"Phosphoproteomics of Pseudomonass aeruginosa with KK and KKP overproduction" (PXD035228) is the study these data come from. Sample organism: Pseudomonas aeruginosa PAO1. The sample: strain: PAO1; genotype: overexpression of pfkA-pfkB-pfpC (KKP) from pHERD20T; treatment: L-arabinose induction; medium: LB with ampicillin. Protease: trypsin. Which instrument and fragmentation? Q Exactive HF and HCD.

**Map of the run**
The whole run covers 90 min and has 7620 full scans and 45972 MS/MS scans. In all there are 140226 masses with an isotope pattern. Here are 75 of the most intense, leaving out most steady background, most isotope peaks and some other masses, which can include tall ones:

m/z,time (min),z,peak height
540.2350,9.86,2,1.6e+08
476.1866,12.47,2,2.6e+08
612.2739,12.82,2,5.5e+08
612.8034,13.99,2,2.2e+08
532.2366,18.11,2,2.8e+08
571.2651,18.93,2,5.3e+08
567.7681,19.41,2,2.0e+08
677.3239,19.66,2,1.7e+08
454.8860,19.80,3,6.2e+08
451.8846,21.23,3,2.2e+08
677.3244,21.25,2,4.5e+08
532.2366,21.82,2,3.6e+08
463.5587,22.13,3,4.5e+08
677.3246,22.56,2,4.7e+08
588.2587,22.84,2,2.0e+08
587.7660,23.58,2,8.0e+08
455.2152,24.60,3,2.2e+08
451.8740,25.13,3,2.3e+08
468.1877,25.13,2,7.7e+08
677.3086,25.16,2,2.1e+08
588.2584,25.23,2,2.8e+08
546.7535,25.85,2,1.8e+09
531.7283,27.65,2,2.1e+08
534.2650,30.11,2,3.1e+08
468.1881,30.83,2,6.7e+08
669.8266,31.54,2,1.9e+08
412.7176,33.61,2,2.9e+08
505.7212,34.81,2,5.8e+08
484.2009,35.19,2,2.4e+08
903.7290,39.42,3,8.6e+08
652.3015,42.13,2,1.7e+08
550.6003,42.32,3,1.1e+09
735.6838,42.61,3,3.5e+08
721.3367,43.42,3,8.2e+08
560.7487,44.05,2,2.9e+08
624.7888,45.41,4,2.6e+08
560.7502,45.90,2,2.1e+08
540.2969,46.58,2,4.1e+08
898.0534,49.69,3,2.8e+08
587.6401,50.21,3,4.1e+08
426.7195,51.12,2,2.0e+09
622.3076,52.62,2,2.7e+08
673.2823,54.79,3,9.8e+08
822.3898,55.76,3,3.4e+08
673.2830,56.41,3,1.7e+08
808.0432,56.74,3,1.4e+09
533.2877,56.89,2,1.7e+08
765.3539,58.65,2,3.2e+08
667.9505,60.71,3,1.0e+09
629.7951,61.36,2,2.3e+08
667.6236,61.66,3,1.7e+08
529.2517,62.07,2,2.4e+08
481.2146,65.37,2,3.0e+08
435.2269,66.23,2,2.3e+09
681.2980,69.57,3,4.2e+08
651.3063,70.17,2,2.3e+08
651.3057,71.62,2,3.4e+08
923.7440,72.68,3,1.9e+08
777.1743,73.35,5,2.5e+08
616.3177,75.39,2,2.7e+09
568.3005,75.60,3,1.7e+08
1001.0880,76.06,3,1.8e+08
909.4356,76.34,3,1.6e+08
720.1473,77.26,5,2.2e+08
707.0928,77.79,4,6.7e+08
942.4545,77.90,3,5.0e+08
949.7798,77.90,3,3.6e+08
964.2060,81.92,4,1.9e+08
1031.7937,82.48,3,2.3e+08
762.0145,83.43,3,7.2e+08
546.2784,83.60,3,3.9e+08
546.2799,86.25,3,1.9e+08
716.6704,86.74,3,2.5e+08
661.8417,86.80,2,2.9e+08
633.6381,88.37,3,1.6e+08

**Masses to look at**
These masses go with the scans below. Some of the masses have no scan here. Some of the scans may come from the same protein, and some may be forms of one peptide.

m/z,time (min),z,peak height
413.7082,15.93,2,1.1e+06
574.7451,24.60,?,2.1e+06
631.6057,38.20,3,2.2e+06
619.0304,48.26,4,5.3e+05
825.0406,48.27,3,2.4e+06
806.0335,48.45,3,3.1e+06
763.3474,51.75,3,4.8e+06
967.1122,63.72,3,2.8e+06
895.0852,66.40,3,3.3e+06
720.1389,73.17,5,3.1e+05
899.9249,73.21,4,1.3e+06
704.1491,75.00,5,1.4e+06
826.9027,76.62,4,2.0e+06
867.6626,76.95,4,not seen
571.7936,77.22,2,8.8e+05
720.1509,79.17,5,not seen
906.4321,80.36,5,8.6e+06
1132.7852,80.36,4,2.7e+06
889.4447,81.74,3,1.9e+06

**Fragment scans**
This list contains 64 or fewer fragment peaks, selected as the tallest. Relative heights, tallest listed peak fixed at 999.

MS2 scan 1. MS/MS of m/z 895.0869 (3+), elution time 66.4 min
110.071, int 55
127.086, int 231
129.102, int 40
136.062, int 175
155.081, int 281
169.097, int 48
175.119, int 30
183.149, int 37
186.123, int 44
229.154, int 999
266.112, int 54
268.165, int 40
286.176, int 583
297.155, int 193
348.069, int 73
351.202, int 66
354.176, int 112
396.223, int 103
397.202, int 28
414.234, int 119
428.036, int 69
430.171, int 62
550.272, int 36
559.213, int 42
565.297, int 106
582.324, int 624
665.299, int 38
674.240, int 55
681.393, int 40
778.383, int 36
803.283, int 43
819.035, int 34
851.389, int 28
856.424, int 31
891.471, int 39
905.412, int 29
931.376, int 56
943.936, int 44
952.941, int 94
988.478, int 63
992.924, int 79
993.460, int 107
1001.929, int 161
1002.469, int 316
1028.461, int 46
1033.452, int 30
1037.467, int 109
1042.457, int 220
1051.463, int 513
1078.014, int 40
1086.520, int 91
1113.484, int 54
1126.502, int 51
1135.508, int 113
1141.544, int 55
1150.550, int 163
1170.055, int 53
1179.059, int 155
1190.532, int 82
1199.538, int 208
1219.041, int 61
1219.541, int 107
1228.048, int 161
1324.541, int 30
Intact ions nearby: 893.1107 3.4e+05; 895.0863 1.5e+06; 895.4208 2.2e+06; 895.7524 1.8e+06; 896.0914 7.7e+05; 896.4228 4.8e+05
Fragment matches: 229.15 y2 +PL; 286.18 y3 +G; 414.23 y4 +Q; 582.32 y6 +PA; 681.39 y7 +V; 430.17 b3 +EYH; 559.21 b4 +E; 674.24 b5 +D; 803.28 b6 +E; 931.38 b7 +K; 1324.54 b10 +T[+79.9663]VL; 1001.93 b16 2+; 1051.46 b17 2+ +V; 1135.51 b19 2+ +PA; 1199.54 b20 2+ +Q; 1228.05 b21 2+ +G; 268.17 y3-H2O; 396.22 y4-H2O; 565.30 y6-NH3; 1113.48 b9-H3PO4; 952.94 b16-H3PO4 2+; 992.92 b16-H2O 2+; 1002.47 b17-H3PO4 2+; 1042.46 b17-H2O 2+; 1086.52 b19-H3PO4 2+; 1126.50 b19-H2O 2+; 1150.55 b20-H3PO4 2+; 1190.53 b20-H2O 2+; 1179.06 b21-H3PO4 2+; 1219.04 b21-H2O 2+; 1219.54 b21-NH3 2+; 127.09 int(GP-CO); 155.08 int(GP); 169.10 int(PA); 297.16 int(PAQ); 354.18 int(PAQG); 110.07 imm(H)
ID: EYHEDEKT[+79.9663]VLLDHQGQVPAQGPL, probability 0.99
Source protein: Type IV / VI secretion system DotU domain-containing protein (PA1668, Q9I357)

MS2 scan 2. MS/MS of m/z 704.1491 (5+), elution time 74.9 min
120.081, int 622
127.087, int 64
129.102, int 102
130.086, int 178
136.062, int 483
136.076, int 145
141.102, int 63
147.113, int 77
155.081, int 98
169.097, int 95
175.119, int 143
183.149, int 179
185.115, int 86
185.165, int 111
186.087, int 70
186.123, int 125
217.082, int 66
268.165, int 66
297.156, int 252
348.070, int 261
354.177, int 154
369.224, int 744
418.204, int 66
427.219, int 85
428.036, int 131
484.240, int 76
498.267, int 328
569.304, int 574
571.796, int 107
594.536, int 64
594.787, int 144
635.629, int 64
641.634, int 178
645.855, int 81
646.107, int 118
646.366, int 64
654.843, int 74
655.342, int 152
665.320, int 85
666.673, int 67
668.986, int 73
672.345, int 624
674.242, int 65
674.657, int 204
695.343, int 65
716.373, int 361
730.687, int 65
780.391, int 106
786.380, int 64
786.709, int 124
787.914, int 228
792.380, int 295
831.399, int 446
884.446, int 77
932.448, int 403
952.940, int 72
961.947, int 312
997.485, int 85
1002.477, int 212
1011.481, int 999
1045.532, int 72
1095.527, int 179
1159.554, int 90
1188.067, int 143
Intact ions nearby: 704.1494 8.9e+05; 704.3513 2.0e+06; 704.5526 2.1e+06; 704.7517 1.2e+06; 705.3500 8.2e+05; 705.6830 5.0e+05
Fragment matches: 175.12 y1 +R; 369.22 y3 +PP; 185.12 y3 2+; 498.27 y4 +E; 569.30 y5 +A; 716.37 y6 +F; 831.40 y7 +D; 932.45 y8 +T; 1045.53 y9 +L; 571.80 y10 2+ +P; 674.24 b5; 961.95 b16 2+; 641.63 b16 3+; 1011.48 b17 2+ +V; 674.66 b17 3+; 1095.53 b19 2+ +PA; 730.69 b19 3+; 1159.55 b20 2+ +Q; 1188.07 b21 2+ +G; 792.38 b21 3+; 952.94 b16-H2O 2+; 1002.48 b17-H2O 2+; 127.09 int(GP-CO); 141.10 int(PA-CO); 155.08 int(GP); 169.10 int(PA); 186.09 int(QG); 217.08 int(TD); 268.17 int(VPA); 297.16 int(PAQ); 354.18 int(PAQG); 427.22 int(PLTD); 120.08 imm(F); 136.08 imm(Y)
ID: EYHEDEKTVLLDHQGQVPAQGPLTDFAEPPR, probability 0.90
Source protein: Type IV / VI secretion system DotU domain-containing protein (PA1668, Q9I357)

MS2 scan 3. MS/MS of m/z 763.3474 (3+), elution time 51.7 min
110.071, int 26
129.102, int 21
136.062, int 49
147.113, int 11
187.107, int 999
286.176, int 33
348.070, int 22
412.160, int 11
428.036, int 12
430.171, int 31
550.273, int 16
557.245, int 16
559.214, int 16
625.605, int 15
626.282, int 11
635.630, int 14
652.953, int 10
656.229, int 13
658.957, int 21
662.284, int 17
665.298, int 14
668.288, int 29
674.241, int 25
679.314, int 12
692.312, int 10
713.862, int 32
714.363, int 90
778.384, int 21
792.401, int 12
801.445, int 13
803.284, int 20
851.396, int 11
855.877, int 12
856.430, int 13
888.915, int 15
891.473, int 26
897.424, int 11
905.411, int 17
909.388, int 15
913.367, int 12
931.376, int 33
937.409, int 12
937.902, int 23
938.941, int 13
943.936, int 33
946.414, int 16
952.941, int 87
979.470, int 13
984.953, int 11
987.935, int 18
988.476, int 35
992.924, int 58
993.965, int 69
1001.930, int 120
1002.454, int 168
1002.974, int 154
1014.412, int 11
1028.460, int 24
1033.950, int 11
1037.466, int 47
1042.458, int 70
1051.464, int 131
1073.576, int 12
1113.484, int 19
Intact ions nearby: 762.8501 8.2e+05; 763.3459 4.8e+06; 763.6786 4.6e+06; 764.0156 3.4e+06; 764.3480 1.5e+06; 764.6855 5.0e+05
Relative to scan 1, the neutral mass is about 395.22 Da lighter. Recurring here: that scan's b3, b4, b5, b6, b7, b16 2+ and b17 2+. Shifted by that mass, divided by the ion's charge: scan 1's b19 2+ to 937.90 (b15 2+ here), y6 to 187.11 (y2 here), y7 to 286.18 (y3 here).
Fragment matches: 187.11 y2 +PA; 286.18 y3 +V; 851.40 y8; 430.17 b3 +EYH; 559.21 b4 +E; 674.24 b5 +D; 803.28 b6 +E; 931.38 b7 +K; 909.39 b14 2+; 937.90 b15 2+ +G; 1001.93 b16 2+ +Q; 1051.46 b17 2+ +V; 412.16 b3-H2O; 656.23 b5-H2O; 913.37 b7-H2O; 1014.41 b8-H3PO4; 1113.48 b9-H3PO4; 557.25 b9-H3PO4 2+; 888.92 b15-H3PO4 2+; 952.94 b16-H3PO4 2+; 992.92 b16-H2O 2+; 1042.46 b17-H2O 2+; 110.07 imm(H)
ID: EYHEDEKT[+79.9663]VLLDHQGQVPA, probability 0.99
Source protein: Type IV / VI secretion system DotU domain-containing protein (PA1668, Q9I357)

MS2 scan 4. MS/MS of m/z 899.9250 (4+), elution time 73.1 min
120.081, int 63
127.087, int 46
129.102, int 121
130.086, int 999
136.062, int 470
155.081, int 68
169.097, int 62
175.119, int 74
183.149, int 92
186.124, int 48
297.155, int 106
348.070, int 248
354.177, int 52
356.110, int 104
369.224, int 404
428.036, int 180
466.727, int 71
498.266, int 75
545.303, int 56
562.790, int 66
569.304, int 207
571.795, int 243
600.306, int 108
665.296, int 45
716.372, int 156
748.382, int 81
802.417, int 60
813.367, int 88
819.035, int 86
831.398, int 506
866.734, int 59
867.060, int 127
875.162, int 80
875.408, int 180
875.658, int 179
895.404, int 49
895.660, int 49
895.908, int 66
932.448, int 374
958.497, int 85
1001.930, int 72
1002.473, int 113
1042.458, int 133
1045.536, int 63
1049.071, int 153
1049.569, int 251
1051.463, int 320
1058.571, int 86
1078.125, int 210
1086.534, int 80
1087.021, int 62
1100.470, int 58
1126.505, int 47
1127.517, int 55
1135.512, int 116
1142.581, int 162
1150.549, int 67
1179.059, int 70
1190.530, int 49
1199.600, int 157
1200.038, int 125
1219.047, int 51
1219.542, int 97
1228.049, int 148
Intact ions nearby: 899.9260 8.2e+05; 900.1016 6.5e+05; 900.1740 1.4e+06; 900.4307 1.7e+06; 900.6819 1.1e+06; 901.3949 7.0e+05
Compared with scan 2, this peptide measures about 79.96 Da heavier. Shared peaks include scan 2's y3, y4, y5, y6, y7, y8, y9 and y10 2+. Moved by the same mass, divided by the ion's charge: scan 2's b16 2+ to 1001.93, b17 2+ to 1051.46, b19 2+ to 1135.51, b21 2+ to 1228.05, b21 3+ to 819.04.
Fragment matches: 175.12 y1 +R; 369.22 y3 +PP; 498.27 y4 +E; 569.30 y5 +A; 716.37 y6 +F; 831.40 y7 +D; 932.45 y8 +T; 466.73 y8 2+; 1045.54 y9 +L; 1142.58 y10 +P; 571.80 y10 2+; 1199.60 y11 +G; 600.31 y11 2+; 748.38 y14 2+ +PAQ; 1001.93 b16 2+; 1051.46 b17 2+ +V; 1135.51 b19 2+ +PA; 1228.05 b21 2+ +QG; 819.04 b21 3+; 562.79 y10-H2O 2+; 1002.47 b17-H3PO4 2+; 1042.46 b17-H2O 2+; 1126.51 b19-H2O 2+; 1150.55 b20-H3PO4 2+; 1190.53 b20-H2O 2+; 1179.06 b21-H3PO4 2+; 1219.05 b21-H2O 2+; 1219.54 b21-NH3 2+; 895.66 p-NH3 4+; 127.09 int(GP-CO); 155.08 int(GP); 169.10 int(PA); 297.16 int(PAQ); 354.18 int(PAQG); 120.08 imm(F); 895.91 p-NH3 4+ M+1
ID: EYHEDEKT[+79.9663]VLLDHQGQVPAQGPLTDFAEPPR, probability 0.90
Source protein: Type IV / VI secretion system DotU domain-containing protein (PA1668, Q9I357)

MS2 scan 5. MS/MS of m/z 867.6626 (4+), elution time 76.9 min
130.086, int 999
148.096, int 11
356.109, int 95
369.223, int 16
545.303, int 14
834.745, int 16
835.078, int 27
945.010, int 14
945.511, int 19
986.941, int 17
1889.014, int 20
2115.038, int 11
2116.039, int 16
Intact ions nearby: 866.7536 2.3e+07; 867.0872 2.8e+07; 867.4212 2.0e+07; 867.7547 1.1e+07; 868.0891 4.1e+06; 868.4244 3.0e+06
Fragment matches: 369.22 y3 +PPR; 986.94 b16 2+
ID: Y[+79.9663]HEDEKTVLLDHQGQVPAQGPLTDFAEPPR, probability 0.35; or YHEDEKT[+79.9663]VLLDHQGQVPAQGPLTDFAEPPR, probability 0.20; or YHEDEKTVLLDHQGQVPAQGPLT[+79.9663]DFAEPPR, probability 0.05
The fragments leave the site open.
Source protein: Type IV / VI secretion system DotU domain-containing protein (PA1668, Q9I357), if the peptide is right

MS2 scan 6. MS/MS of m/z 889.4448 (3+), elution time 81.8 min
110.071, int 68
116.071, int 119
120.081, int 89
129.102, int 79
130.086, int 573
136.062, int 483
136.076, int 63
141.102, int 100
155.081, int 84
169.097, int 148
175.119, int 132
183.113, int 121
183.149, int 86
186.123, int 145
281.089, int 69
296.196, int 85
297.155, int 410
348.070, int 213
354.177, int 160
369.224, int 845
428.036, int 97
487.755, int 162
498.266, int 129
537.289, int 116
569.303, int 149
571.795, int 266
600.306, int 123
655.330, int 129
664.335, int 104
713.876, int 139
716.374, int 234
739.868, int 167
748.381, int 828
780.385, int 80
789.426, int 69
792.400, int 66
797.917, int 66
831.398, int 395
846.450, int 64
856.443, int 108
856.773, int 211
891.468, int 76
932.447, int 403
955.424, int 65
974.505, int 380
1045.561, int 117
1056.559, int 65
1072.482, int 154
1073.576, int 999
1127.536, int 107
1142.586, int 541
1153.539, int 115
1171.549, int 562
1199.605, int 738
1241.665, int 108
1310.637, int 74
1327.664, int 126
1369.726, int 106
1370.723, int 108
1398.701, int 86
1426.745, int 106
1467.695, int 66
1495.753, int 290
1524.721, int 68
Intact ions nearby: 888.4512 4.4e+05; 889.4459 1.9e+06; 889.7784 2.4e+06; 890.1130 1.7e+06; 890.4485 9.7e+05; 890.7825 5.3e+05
Relative to scan 4, the neutral mass is about 930.36 Da lighter. Shared peaks include that scan's y6, y7, y8, y10, y10 2+, y11, y11 2+ and y14 2+.
Fragment matches: 175.12 y1 +R; 369.22 y3 +PP; 498.27 y4 +E; 569.30 y5 +A; 716.37 y6 +F; 831.40 y7 +D; 932.45 y8 +T; 1142.59 y10 +PL; 571.80 y10 2+; 1199.61 y11 +G; 600.31 y11 2+; 1327.66 y12 +Q; 664.34 y12 2+; 1398.70 y13 +A; 1495.75 y14 +P; 748.38 y14 2+; 797.92 y15 2+ +V; 281.09 b2 +T[+79.9663]V; 1072.48 b9; 1171.55 b10 +V; 1467.70 b13 +PAQ; 1524.72 b14 +G; 1310.64 y12-NH3; 655.33 y12-H2O 2+; 739.87 y14-NH3 2+; 183.11 b2-H3PO4; 296.20 b3-H3PO4; 789.43 b7-H3PO4; 846.45 b8-H3PO4; 974.51 b9-H3PO4; 487.76 b9-H3PO4 2+; 1073.58 b10-H3PO4; 1153.54 b10-H2O; 537.29 b10-H3PO4 2+; 1241.67 b12-H3PO4; 1369.73 b13-H3PO4; 1426.75 b14-H3PO4; 713.88 b14-H3PO4 2+; 856.77 p-H3PO4 3+; 141.10 int(PA-CO); 155.08 int(GP); 169.10 int(PA); 297.16 int(PAQ); 354.18 int(PAQG); 110.07 imm(H); 120.08 imm(F); 1370.72 b13-H3PO4 M+1
ID: T[+79.9663]VLLDHQGQVPAQGPLTDFAEPPR, probability 0.99
Source protein: Type IV / VI secretion system DotU domain-containing protein (PA1668, Q9I357)

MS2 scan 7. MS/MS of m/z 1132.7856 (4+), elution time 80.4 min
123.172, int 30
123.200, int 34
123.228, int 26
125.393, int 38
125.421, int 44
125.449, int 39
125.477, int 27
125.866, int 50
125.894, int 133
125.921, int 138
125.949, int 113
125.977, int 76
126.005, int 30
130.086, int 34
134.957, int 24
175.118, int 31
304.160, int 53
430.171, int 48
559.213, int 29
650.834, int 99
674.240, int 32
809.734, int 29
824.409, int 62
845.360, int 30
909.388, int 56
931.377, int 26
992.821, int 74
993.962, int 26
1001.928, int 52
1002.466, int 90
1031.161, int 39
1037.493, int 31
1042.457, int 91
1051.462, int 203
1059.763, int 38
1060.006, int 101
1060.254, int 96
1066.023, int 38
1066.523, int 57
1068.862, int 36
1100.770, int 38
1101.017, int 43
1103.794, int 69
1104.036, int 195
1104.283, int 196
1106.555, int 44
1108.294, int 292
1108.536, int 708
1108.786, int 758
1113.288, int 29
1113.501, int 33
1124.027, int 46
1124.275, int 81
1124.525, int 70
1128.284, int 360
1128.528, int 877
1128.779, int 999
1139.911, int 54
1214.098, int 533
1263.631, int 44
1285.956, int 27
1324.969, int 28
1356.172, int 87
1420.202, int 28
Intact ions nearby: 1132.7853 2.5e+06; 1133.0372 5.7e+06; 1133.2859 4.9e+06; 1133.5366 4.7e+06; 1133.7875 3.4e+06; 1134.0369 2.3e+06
Against scan 4, the neutral mass is about 931.44 Da heavier. The peaks in common include scan 4's b16 2+, b17 2+ and y1. Moved by the same mass, divided by the ion's charge: that scan's y11 2+ to 1066.02 (y18 2+ here), y14 2+ to 1214.10 (y21 2+ here).
Fragment matches: 175.12 y1 +R; 304.16 y2 +E; 1106.56 y8; 650.83 y10 2+ +PP; 824.41 y13 2+ +FAE; 1066.02 y18 2+; 1214.10 y21 2+ +PAQ; 809.73 y21 3+; 1263.63 y22 2+ +V; 1356.17 y24 2+ +GQ; 1420.20 y25 2+ +Q; 992.82 y26 3+ +H; 1031.16 y27 3+ +D; 1068.86 y28 3+ +L; 430.17 b3 +EYH; 559.21 b4 +E; 674.24 b5 +D; 931.38 b7 +EK; 845.36 b13 2+; 909.39 b14 2+ +Q; 1001.93 b16 2+ +GQ; 1051.46 b17 2+ +V; 1002.47 b17-H3PO4 2+; 1042.46 b17-H2O 2+; 1108.29 p-H3PO4 4+; 1128.28 p-H2O 4+; 1128.53 p-NH3 4+; 1066.52 y18 2+ M+1; 1108.54 p-H3PO4 4+ M+1; 1108.79 p-H3PO4 4+ M+2; 1128.78 p-NH3 4+ M+1
ID: EYHEDEKT[+79.9663]VLLDHQGQVPAQGPLTDFAEPPRFEQLEER, probability 0.90
Source protein: Type IV / VI secretion system DotU domain-containing protein (PA1668, Q9I357)

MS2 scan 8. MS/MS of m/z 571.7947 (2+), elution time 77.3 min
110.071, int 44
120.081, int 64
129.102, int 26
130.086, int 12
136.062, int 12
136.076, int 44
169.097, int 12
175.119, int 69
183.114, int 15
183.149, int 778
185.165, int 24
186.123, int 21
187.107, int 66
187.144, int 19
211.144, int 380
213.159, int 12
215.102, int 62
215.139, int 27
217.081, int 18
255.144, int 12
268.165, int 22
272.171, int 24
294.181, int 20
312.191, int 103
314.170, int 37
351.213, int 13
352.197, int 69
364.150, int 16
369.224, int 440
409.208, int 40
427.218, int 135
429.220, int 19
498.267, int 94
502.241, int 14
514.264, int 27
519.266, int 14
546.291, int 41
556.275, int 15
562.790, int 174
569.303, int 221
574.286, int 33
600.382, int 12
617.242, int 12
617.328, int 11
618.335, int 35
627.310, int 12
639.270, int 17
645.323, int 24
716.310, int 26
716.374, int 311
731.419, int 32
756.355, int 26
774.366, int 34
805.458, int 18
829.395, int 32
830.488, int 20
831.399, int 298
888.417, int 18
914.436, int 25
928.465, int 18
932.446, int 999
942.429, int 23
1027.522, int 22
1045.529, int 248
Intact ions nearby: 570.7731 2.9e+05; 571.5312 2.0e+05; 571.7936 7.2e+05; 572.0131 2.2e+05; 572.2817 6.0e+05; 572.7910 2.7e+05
Against scan 2, the neutral mass is about 2374.13 Da lighter. Recurring here: that scan's y1, y3, y4, y5, y6, y7, y8 and y9.
Fragment matches: 175.12 y1 +R; 272.17 y2 +P; 369.22 y3 +P; 498.27 y4 +E; 569.30 y5 +A; 716.37 y6 +F; 831.40 y7 +D; 932.45 y8 +T; 1045.53 y9 +L; 211.14 b2 +PL; 312.19 b3 +T; 427.22 b4 +D; 574.29 b5 +F; 645.32 b6 +A; 774.37 b7 +E; 255.14 y2-NH3; 351.21 y3-H2O; 352.20 y3-NH3; 914.44 y8-H2O; 1027.52 y9-H2O; 514.26 y9-H2O 2+; 294.18 b3-H2O; 409.21 b4-H2O; 556.28 b5-H2O; 627.31 b6-H2O; 756.36 b7-H2O; 183.15 a2; 546.29 a5; 617.33 a6; 562.79 p-H2O 2+; 187.14 int(LT-CO); 215.14 int(LT); 217.08 int(TD); 364.15 int(TDF); 120.08 imm(F)
ID: PLTDFAEPPR, probability 0.99
Source protein: Type IV / VI secretion system DotU domain-containing protein (PA1668, Q9I357)

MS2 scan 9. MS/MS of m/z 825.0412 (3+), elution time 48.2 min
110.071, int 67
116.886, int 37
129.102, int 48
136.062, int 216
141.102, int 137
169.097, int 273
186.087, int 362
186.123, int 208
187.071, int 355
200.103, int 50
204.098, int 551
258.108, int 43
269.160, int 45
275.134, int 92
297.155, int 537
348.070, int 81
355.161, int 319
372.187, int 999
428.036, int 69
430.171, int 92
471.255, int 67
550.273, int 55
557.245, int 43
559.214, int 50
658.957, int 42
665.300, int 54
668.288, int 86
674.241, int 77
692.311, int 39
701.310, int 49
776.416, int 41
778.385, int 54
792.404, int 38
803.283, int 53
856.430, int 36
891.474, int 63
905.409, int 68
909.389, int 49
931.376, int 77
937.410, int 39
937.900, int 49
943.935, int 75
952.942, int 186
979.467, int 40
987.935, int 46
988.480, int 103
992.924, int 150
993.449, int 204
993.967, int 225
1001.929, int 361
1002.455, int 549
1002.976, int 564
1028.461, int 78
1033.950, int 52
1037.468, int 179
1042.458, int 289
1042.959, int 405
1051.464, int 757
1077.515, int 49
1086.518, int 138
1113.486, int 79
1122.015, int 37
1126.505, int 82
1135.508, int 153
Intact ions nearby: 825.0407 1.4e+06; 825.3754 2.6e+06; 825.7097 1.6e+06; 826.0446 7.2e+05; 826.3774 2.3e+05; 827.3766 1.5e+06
Against scan 3, the neutral mass is about 185.08 Da heavier. The peaks in common include scan 3's b4, b5, b6, b7, b14 2+, b15 2+, b16 2+ and b17 2+. Moved by the same mass: that scan's y2 to 372.19 (y4 here), y3 to 471.26 (y5 here).
Fragment matches: 204.10 y2 +QG; 275.13 y3 +A; 372.19 y4 +P; 471.26 y5 +V; 430.17 b3 +EYH; 559.21 b4 +E; 674.24 b5 +D; 803.28 b6 +E; 931.38 b7 +K; 909.39 b14 2+; 937.90 b15 2+ +G; 1001.93 b16 2+ +Q; 1051.46 b17 2+ +V; 1135.51 b19 2+ +PA; 186.09 y2-H2O; 187.07 y2-NH3; 258.11 y3-NH3; 355.16 y4-NH3; 1113.49 b9-H3PO4; 557.25 b9-H3PO4 2+; 952.94 b16-H3PO4 2+; 992.92 b16-H2O 2+; 1042.46 b17-H2O 2+; 1042.96 b17-NH3 2+; 1086.52 b19-H3PO4 2+; 1126.51 b19-H2O 2+; 141.10 int(PA-CO); 169.10 int(PA); 200.10 int(AQ); 297.16 int(PAQ); 110.07 imm(H)
ID: EYHEDEKT[+79.9663]VLLDHQGQVPAQG, probability 0.99
Source protein: Type IV / VI secretion system DotU domain-containing protein (PA1668, Q9I357)

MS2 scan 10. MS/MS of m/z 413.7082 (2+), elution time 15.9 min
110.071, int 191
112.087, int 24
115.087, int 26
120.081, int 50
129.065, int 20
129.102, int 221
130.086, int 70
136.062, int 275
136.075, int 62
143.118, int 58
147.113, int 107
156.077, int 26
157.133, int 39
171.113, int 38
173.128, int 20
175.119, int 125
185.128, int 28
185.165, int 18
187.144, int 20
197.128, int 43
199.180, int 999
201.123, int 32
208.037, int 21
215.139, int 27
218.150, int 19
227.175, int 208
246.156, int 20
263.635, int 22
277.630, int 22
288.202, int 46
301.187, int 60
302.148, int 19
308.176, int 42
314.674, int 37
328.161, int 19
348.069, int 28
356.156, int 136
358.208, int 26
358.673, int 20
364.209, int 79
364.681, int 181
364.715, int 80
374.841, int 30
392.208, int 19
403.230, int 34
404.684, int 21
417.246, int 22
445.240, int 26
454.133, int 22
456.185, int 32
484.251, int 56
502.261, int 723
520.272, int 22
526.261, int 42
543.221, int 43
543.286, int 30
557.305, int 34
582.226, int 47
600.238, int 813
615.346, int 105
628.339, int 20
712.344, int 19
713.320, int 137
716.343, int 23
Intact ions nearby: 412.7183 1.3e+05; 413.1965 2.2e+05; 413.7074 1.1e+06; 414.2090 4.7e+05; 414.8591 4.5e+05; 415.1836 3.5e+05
Fragment matches: none made
ID: no peptide assigned

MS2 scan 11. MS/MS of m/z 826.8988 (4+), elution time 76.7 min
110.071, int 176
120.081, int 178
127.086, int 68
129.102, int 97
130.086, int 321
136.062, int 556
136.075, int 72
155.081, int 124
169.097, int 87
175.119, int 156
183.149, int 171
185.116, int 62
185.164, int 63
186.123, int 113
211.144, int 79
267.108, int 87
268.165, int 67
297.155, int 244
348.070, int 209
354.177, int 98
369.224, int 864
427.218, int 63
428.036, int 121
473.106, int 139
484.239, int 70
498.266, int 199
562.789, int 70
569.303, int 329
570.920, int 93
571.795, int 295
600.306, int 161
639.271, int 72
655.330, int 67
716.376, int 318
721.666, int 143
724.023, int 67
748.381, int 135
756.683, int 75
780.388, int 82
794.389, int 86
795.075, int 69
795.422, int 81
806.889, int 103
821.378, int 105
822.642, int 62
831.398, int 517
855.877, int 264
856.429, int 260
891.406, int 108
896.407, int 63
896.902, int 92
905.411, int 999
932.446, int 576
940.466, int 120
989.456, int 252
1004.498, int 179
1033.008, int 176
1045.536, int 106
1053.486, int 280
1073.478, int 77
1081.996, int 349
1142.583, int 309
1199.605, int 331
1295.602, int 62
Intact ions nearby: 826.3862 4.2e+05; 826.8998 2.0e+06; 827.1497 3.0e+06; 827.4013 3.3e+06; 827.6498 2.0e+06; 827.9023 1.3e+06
Compared with scan 4, this peptide measures about 292.10 Da lighter. Shared peaks include that scan's y7, y8, y9, y10, y10 2+, y11, y11 2+ and y14 2+. Moved by the same mass, divided by the ion's charge: scan 4's b16 2+ to 855.88 (b14 2+ here), b17 2+ to 905.41 (b15 2+ here), b19 2+ to 989.46 (b17 2+ here), b21 2+ to 1082.00 (b19 2+ here), b21 3+ to 721.67 (b19 3+ here).
Fragment matches: 175.12 y1 +R; 369.22 y3 +PP; 185.12 y3 2+; 498.27 y4 +E; 569.30 y5 +A; 716.38 y6 +F; 831.40 y7 +D; 932.45 y8 +T; 1045.54 y9 +L; 1142.58 y10 +P; 571.80 y10 2+; 1199.61 y11 +G; 600.31 y11 2+; 748.38 y14 2+ +PAQ; 267.11 b2 +HE; 639.27 b5 +DEK; 855.88 b14 2+; 570.92 b14 3+; 905.41 b15 2+ +V; 989.46 b17 2+ +PA; 1053.49 b18 2+ +Q; 1082.00 b19 2+ +G; 721.67 b19 3+; 562.79 y10-H2O 2+; 655.33 y12-H2O 2+; 821.38 b7-H3PO4; 806.89 b14-H3PO4 2+; 856.43 b15-H3PO4 2+; 896.41 b15-H2O 2+; 896.90 b15-NH3 2+; 940.47 b17-H3PO4 2+; 1004.50 b18-H3PO4 2+; 1033.01 b19-H3PO4 2+; 1073.48 b19-NH3 2+; 822.64 p-NH3 4+; 127.09 int(GP-CO); 155.08 int(GP); 169.10 int(PA); 183.15 int(PL-CO); 211.14 int(PL); 268.17 int(VPA); 297.16 int(PAQ); 354.18 int(PAQG); 427.22 int(PLTD); 110.07 imm(H); 120.08 imm(F)
ID: HEDEKT[+79.9663]VLLDHQGQVPAQGPLTDFAEPPR, probability 0.99
Source protein: Type IV / VI secretion system DotU domain-containing protein (PA1668, Q9I357)

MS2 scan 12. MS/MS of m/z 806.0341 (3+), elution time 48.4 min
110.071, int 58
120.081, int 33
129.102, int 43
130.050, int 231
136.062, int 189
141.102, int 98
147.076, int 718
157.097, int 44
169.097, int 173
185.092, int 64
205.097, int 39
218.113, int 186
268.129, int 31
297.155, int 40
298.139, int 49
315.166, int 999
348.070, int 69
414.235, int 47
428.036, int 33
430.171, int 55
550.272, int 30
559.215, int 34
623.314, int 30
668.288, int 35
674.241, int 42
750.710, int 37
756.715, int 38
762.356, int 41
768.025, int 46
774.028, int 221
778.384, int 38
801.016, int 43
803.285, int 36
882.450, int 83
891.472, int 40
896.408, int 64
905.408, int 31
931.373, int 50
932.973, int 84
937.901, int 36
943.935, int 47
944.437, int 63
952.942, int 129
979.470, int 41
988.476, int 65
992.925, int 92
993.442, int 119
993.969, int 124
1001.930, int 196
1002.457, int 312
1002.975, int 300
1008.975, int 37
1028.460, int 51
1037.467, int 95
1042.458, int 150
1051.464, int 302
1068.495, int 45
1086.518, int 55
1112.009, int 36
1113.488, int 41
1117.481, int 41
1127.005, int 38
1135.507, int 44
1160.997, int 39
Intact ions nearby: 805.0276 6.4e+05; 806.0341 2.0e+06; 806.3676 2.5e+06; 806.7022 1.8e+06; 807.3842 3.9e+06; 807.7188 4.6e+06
Relative to scan 9, the neutral mass is about 57.02 Da lighter. The peaks in common include scan 9's b4, b5, b6, b7, b15 2+, b16 2+, b17 2+ and b19 2+. Moved by the same mass: scan 9's y2 to 147.08 (y1 here), y3 to 218.11 (y2 here), y4 to 315.17 (y3 here), y5 to 414.24 (y4 here).
Fragment matches: 147.08 y1 +Q; 218.11 y2 +A; 315.17 y3 +P; 414.24 y4 +V; 993.97 y17 2+; 430.17 b3 +EYH; 559.22 b4 +E; 674.24 b5 +D; 803.29 b6 +E; 931.37 b7 +K; 937.90 b15 2+; 1001.93 b16 2+ +Q; 1051.46 b17 2+ +V; 1135.51 b19 2+ +PA; 130.05 y1-NH3; 297.16 y3-H2O; 298.14 y3-NH3; 1113.49 b9-H3PO4; 952.94 b16-H3PO4 2+; 992.93 b16-H2O 2+; 1042.46 b17-H2O 2+; 1086.52 b19-H3PO4 2+; 1127.01 b19-NH3 2+; 141.10 int(PA-CO); 169.10 int(PA); 110.07 imm(H)
ID: EYHEDEKT[+79.9663]VLLDHQGQVPAQ, probability 0.99
Source protein: Type IV / VI secretion system DotU domain-containing protein (PA1668, Q9I357)

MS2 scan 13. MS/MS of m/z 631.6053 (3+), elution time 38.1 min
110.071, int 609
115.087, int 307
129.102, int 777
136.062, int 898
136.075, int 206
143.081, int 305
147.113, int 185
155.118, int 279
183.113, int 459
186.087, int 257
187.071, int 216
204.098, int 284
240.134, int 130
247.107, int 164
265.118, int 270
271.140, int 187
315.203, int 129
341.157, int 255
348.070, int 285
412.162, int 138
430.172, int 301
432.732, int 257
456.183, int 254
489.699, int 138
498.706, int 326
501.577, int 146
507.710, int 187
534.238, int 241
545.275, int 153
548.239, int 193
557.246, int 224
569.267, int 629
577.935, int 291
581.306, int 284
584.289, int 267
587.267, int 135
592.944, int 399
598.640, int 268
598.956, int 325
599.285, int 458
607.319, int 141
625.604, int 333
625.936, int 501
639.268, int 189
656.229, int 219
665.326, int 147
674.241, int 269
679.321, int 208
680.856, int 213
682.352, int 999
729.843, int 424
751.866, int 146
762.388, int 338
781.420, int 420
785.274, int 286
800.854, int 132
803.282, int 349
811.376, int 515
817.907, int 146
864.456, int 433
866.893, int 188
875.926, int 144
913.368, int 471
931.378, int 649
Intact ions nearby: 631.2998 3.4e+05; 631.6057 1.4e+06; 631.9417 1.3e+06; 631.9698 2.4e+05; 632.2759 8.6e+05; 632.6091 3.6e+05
Against scan 3, this peptide measures about 395.23 Da lighter. The peaks in common include scan 3's b3, b5, b6 and b7.
Fragment matches: 204.10 y2 +QG; 341.16 y3 +H; 456.18 y4 +D; 569.27 y5 +L; 682.35 y6 +L; 781.42 y7 +V; 800.85 y13 2+; 534.24 y13 3+; 430.17 b3 +EYH; 674.24 b5 +ED; 803.28 b6 +E; 931.38 b7 +K; 186.09 y2-H2O; 187.07 y2-NH3; 665.33 y6-NH3; 864.46 y8-H3PO4; 432.73 y8-H3PO4 2+; 751.87 y13-H3PO4 2+; 412.16 b3-H2O; 656.23 b5-H2O; 785.27 b6-H2O; 913.37 b7-H2O; 507.71 b8-H3PO4 2+; 557.25 b9-H3PO4 2+; 265.12 a2; 625.60 p-H2O 3+; 625.94 p-NH3 3+; 110.07 imm(H); 136.08 imm(Y)
ID: EYHEDEKT[+79.9663]VLLDHQG, probability 0.99
Source protein: Type IV / VI secretion system DotU domain-containing protein (PA1668, Q9I357)

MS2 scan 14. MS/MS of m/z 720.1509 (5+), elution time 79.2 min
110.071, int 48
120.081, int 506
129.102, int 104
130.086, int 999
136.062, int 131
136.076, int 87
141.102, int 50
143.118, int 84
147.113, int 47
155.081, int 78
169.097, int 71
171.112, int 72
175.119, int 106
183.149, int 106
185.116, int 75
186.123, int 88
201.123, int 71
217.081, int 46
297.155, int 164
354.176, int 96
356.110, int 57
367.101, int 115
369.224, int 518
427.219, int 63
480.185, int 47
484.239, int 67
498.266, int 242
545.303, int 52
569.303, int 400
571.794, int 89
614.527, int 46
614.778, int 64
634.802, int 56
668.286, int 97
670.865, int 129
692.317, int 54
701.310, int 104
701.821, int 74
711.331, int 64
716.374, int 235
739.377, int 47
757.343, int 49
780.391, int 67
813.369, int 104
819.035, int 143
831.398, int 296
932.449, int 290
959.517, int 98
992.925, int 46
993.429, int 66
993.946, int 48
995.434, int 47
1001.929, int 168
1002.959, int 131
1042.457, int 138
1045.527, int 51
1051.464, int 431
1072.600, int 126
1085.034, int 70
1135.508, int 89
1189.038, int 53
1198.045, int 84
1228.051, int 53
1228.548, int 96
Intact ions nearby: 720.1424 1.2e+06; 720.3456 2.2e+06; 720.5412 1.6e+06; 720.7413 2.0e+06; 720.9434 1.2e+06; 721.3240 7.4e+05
The same neutral mass as scan 4, at another charge, but 6 min later. A modification may sit on another residue here, which would move the fragments between the two sites. Recurring here: scan 4's y3, y4, y5, y6, y7, y8, y9 and y10 2+.
Fragment matches: 175.12 y1 +R; 369.22 y3 +PP; 185.12 y3 2+; 498.27 y4 +E; 569.30 y5 +A; 716.37 y6 +F; 831.40 y7 +D; 932.45 y8 +T; 1045.53 y9 +L; 571.79 y10 2+ +P; 1001.93 b16 2+; 668.29 b16 3+; 1051.46 b17 2+ +V; 701.31 b17 3+; 1135.51 b19 2+ +PA; 757.34 b19 3+; 1228.05 b21 2+ +QG; 819.04 b21 3+; 739.38 y14-H2O 2+; 992.93 b16-H2O 2+; 1042.46 b17-H2O 2+; 141.10 int(PA-CO); 155.08 int(GP); 169.10 int(PA); 201.12 int(TV); 217.08 int(TD); 297.16 int(PAQ); 354.18 int(PAQG); 427.22 int(PLTD); 110.07 imm(H); 120.08 imm(F); 136.08 imm(Y); 993.43 b16-H2O 2+ M+1; 1228.55 b21 2+ M+1
ID: EY[+79.9663]HEDEKTVLLDHQGQVPAQGPLTDFAEPPR, probability 0.75; or EYHEDEKT[+79.9663]VLLDHQGQVPAQGPLTDFAEPPR, probability 0.15
The fragments leave the site open.
Source protein: Type IV / VI secretion system DotU domain-containing protein (PA1668, Q9I357)

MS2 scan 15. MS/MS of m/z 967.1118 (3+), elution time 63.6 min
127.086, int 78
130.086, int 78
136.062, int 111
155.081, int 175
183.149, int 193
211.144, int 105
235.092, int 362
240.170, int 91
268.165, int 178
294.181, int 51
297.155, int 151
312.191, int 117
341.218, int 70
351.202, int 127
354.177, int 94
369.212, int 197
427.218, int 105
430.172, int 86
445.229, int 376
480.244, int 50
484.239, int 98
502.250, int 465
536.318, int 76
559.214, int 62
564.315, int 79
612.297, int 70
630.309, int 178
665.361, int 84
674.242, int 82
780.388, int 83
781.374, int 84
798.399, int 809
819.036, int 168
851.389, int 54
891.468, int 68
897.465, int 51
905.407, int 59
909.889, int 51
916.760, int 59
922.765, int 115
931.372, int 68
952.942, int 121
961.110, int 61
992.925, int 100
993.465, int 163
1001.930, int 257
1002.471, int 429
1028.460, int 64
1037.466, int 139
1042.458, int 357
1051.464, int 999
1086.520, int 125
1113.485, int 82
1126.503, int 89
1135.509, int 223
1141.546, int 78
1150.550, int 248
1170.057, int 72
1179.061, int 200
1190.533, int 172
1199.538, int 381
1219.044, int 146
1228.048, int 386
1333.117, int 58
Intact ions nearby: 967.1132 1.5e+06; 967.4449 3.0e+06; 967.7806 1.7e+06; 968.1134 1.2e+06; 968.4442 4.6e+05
Against scan 1, this peptide measures about 216.07 Da heavier. Recurring here: that scan's b4, b5, b7, b16 2+, b17 2+, b19 2+, b20 2+ and b21 2+. Shifted by that mass: scan 1's y2 to 445.23 (y4 here), y3 to 502.25 (y5 here), y4 to 630.31 (y6 here), y6 to 798.40 (y8 here), y7 to 897.47 (y9 here).
Fragment matches: 235.09 y2 +TD; 445.23 y4 +PL; 502.25 y5 +G; 630.31 y6 +Q; 798.40 y8 +PA; 897.47 y9 +V; 430.17 b3 +EYH; 559.21 b4 +E; 674.24 b5 +D; 931.37 b7 +EK; 1001.93 b16 2+; 1051.46 b17 2+ +V; 1135.51 b19 2+ +PA; 1199.54 b20 2+ +Q; 1228.05 b21 2+ +G; 1333.12 b23 2+ +PL; 427.22 y4-H2O; 484.24 y5-H2O; 612.30 y6-H2O; 780.39 y8-H2O; 781.37 y8-NH3; 1113.49 b9-H3PO4; 952.94 b16-H3PO4 2+; 992.93 b16-H2O 2+; 1002.47 b17-H3PO4 2+; 1042.46 b17-H2O 2+; 1086.52 b19-H3PO4 2+; 1126.50 b19-H2O 2+; 1150.55 b20-H3PO4 2+; 1190.53 b20-H2O 2+; 1179.06 b21-H3PO4 2+; 1219.04 b21-H2O 2+; 961.11 p-H2O 3+; 127.09 int(GP-CO); 155.08 int(GP); 183.15 int(PL-CO); 211.14 int(PL); 268.17 int(VPA); 294.18 int(PLT-H2O); 297.16 int(PAQ); 312.19 int(PLT); 354.18 int(PAQG); 369.21 int(GPLT); 564.32 int(PAQGPL)
ID: EYHEDEKT[+79.9663]VLLDHQGQVPAQGPLTD, probability 0.90
Source protein: Type IV / VI secretion system DotU domain-containing protein (PA1668, Q9I357)

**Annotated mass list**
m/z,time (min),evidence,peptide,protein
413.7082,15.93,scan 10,unassigned,-
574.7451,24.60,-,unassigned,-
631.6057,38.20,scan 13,EYHEDEKT[+79.9663]VLLDHQG,Type IV / VI secretion system DotU domain-containing protein (Q9I357)
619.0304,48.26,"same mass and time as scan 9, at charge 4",EYHEDEKT[+79.9663]VLLDHQGQVPAQG,Type IV / VI secretion system DotU domain-containing protein (Q9I357)
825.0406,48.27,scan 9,EYHEDEKT[+79.9663]VLLDHQGQVPAQG,Type IV / VI secretion system DotU domain-containing protein (Q9I357)
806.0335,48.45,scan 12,EYHEDEKT[+79.9663]VLLDHQGQVPAQ,Type IV / VI secretion system DotU domain-containing protein (Q9I357)
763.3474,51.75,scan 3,EYHEDEKT[+79.9663]VLLDHQGQVPA,Type IV / VI secretion system DotU domain-containing protein (Q9I357)
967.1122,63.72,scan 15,EYHEDEKT[+79.9663]VLLDHQGQVPAQGPLTD,Type IV / VI secretion system DotU domain-containing protein (Q9I357)
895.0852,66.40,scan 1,EYHEDEKT[+79.9663]VLLDHQGQVPAQGPL,Type IV / VI secretion system DotU domain-containing protein (Q9I357)
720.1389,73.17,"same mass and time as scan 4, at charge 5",EYHEDEKT[+79.9663]VLLDHQGQVPAQGPLTDFAEPPR,Type IV / VI secretion system DotU domain-containing protein (Q9I357)
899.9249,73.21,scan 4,EYHEDEKT[+79.9663]VLLDHQGQVPAQGPLTDFAEPPR,Type IV / VI secretion system DotU domain-containing protein (Q9I357)
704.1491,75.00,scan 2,EYHEDEKTVLLDHQGQVPAQGPLTDFAEPPR,Type IV / VI secretion system DotU domain-containing protein (Q9I357)
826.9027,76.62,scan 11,HEDEKT[+79.9663]VLLDHQGQVPAQGPLTDFAEPPR,Type IV / VI secretion system DotU domain-containing protein (Q9I357)
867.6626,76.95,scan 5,Y[+79.9663]HEDEKTVLLDHQGQVPAQGPLTDFAEPPR (only a guess),"Type IV / VI secretion system DotU domain-containing protein (Q9I357), if the peptide is right"
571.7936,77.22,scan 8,PLTDFAEPPR,Type IV / VI secretion system DotU domain-containing protein (Q9I357)
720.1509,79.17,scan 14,EY[+79.9663]HEDEKTVLLDHQGQVPAQGPLTDFAEPPR (site uncertain),Type IV / VI secretion system DotU domain-containing protein (Q9I357)
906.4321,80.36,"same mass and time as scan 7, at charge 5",EYHEDEKT[+79.9663]VLLDHQGQVPAQGPLTDFAEPPRFEQLEER,Type IV / VI secretion system DotU domain-containing protein (Q9I357)
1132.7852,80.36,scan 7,EYHEDEKT[+79.9663]VLLDHQGQVPAQGPLTDFAEPPRFEQLEER,Type IV / VI secretion system DotU domain-containing protein (Q9I357)
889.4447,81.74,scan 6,T[+79.9663]VLLDHQGQVPAQGPLTDFAEPPR,Type IV / VI secretion system DotU domain-containing protein (Q9I357)

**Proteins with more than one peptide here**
- Scans 1, 2, 3, 4, 6, 7, 8, 9, 11, 12, 13, 14 and 15: 11 peptides of Type IV / VI secretion system DotU domain-containing protein (PA1668, Q9I357). These scans cover residues 6-43 of its 289 residues. Scan 5 may belong here too.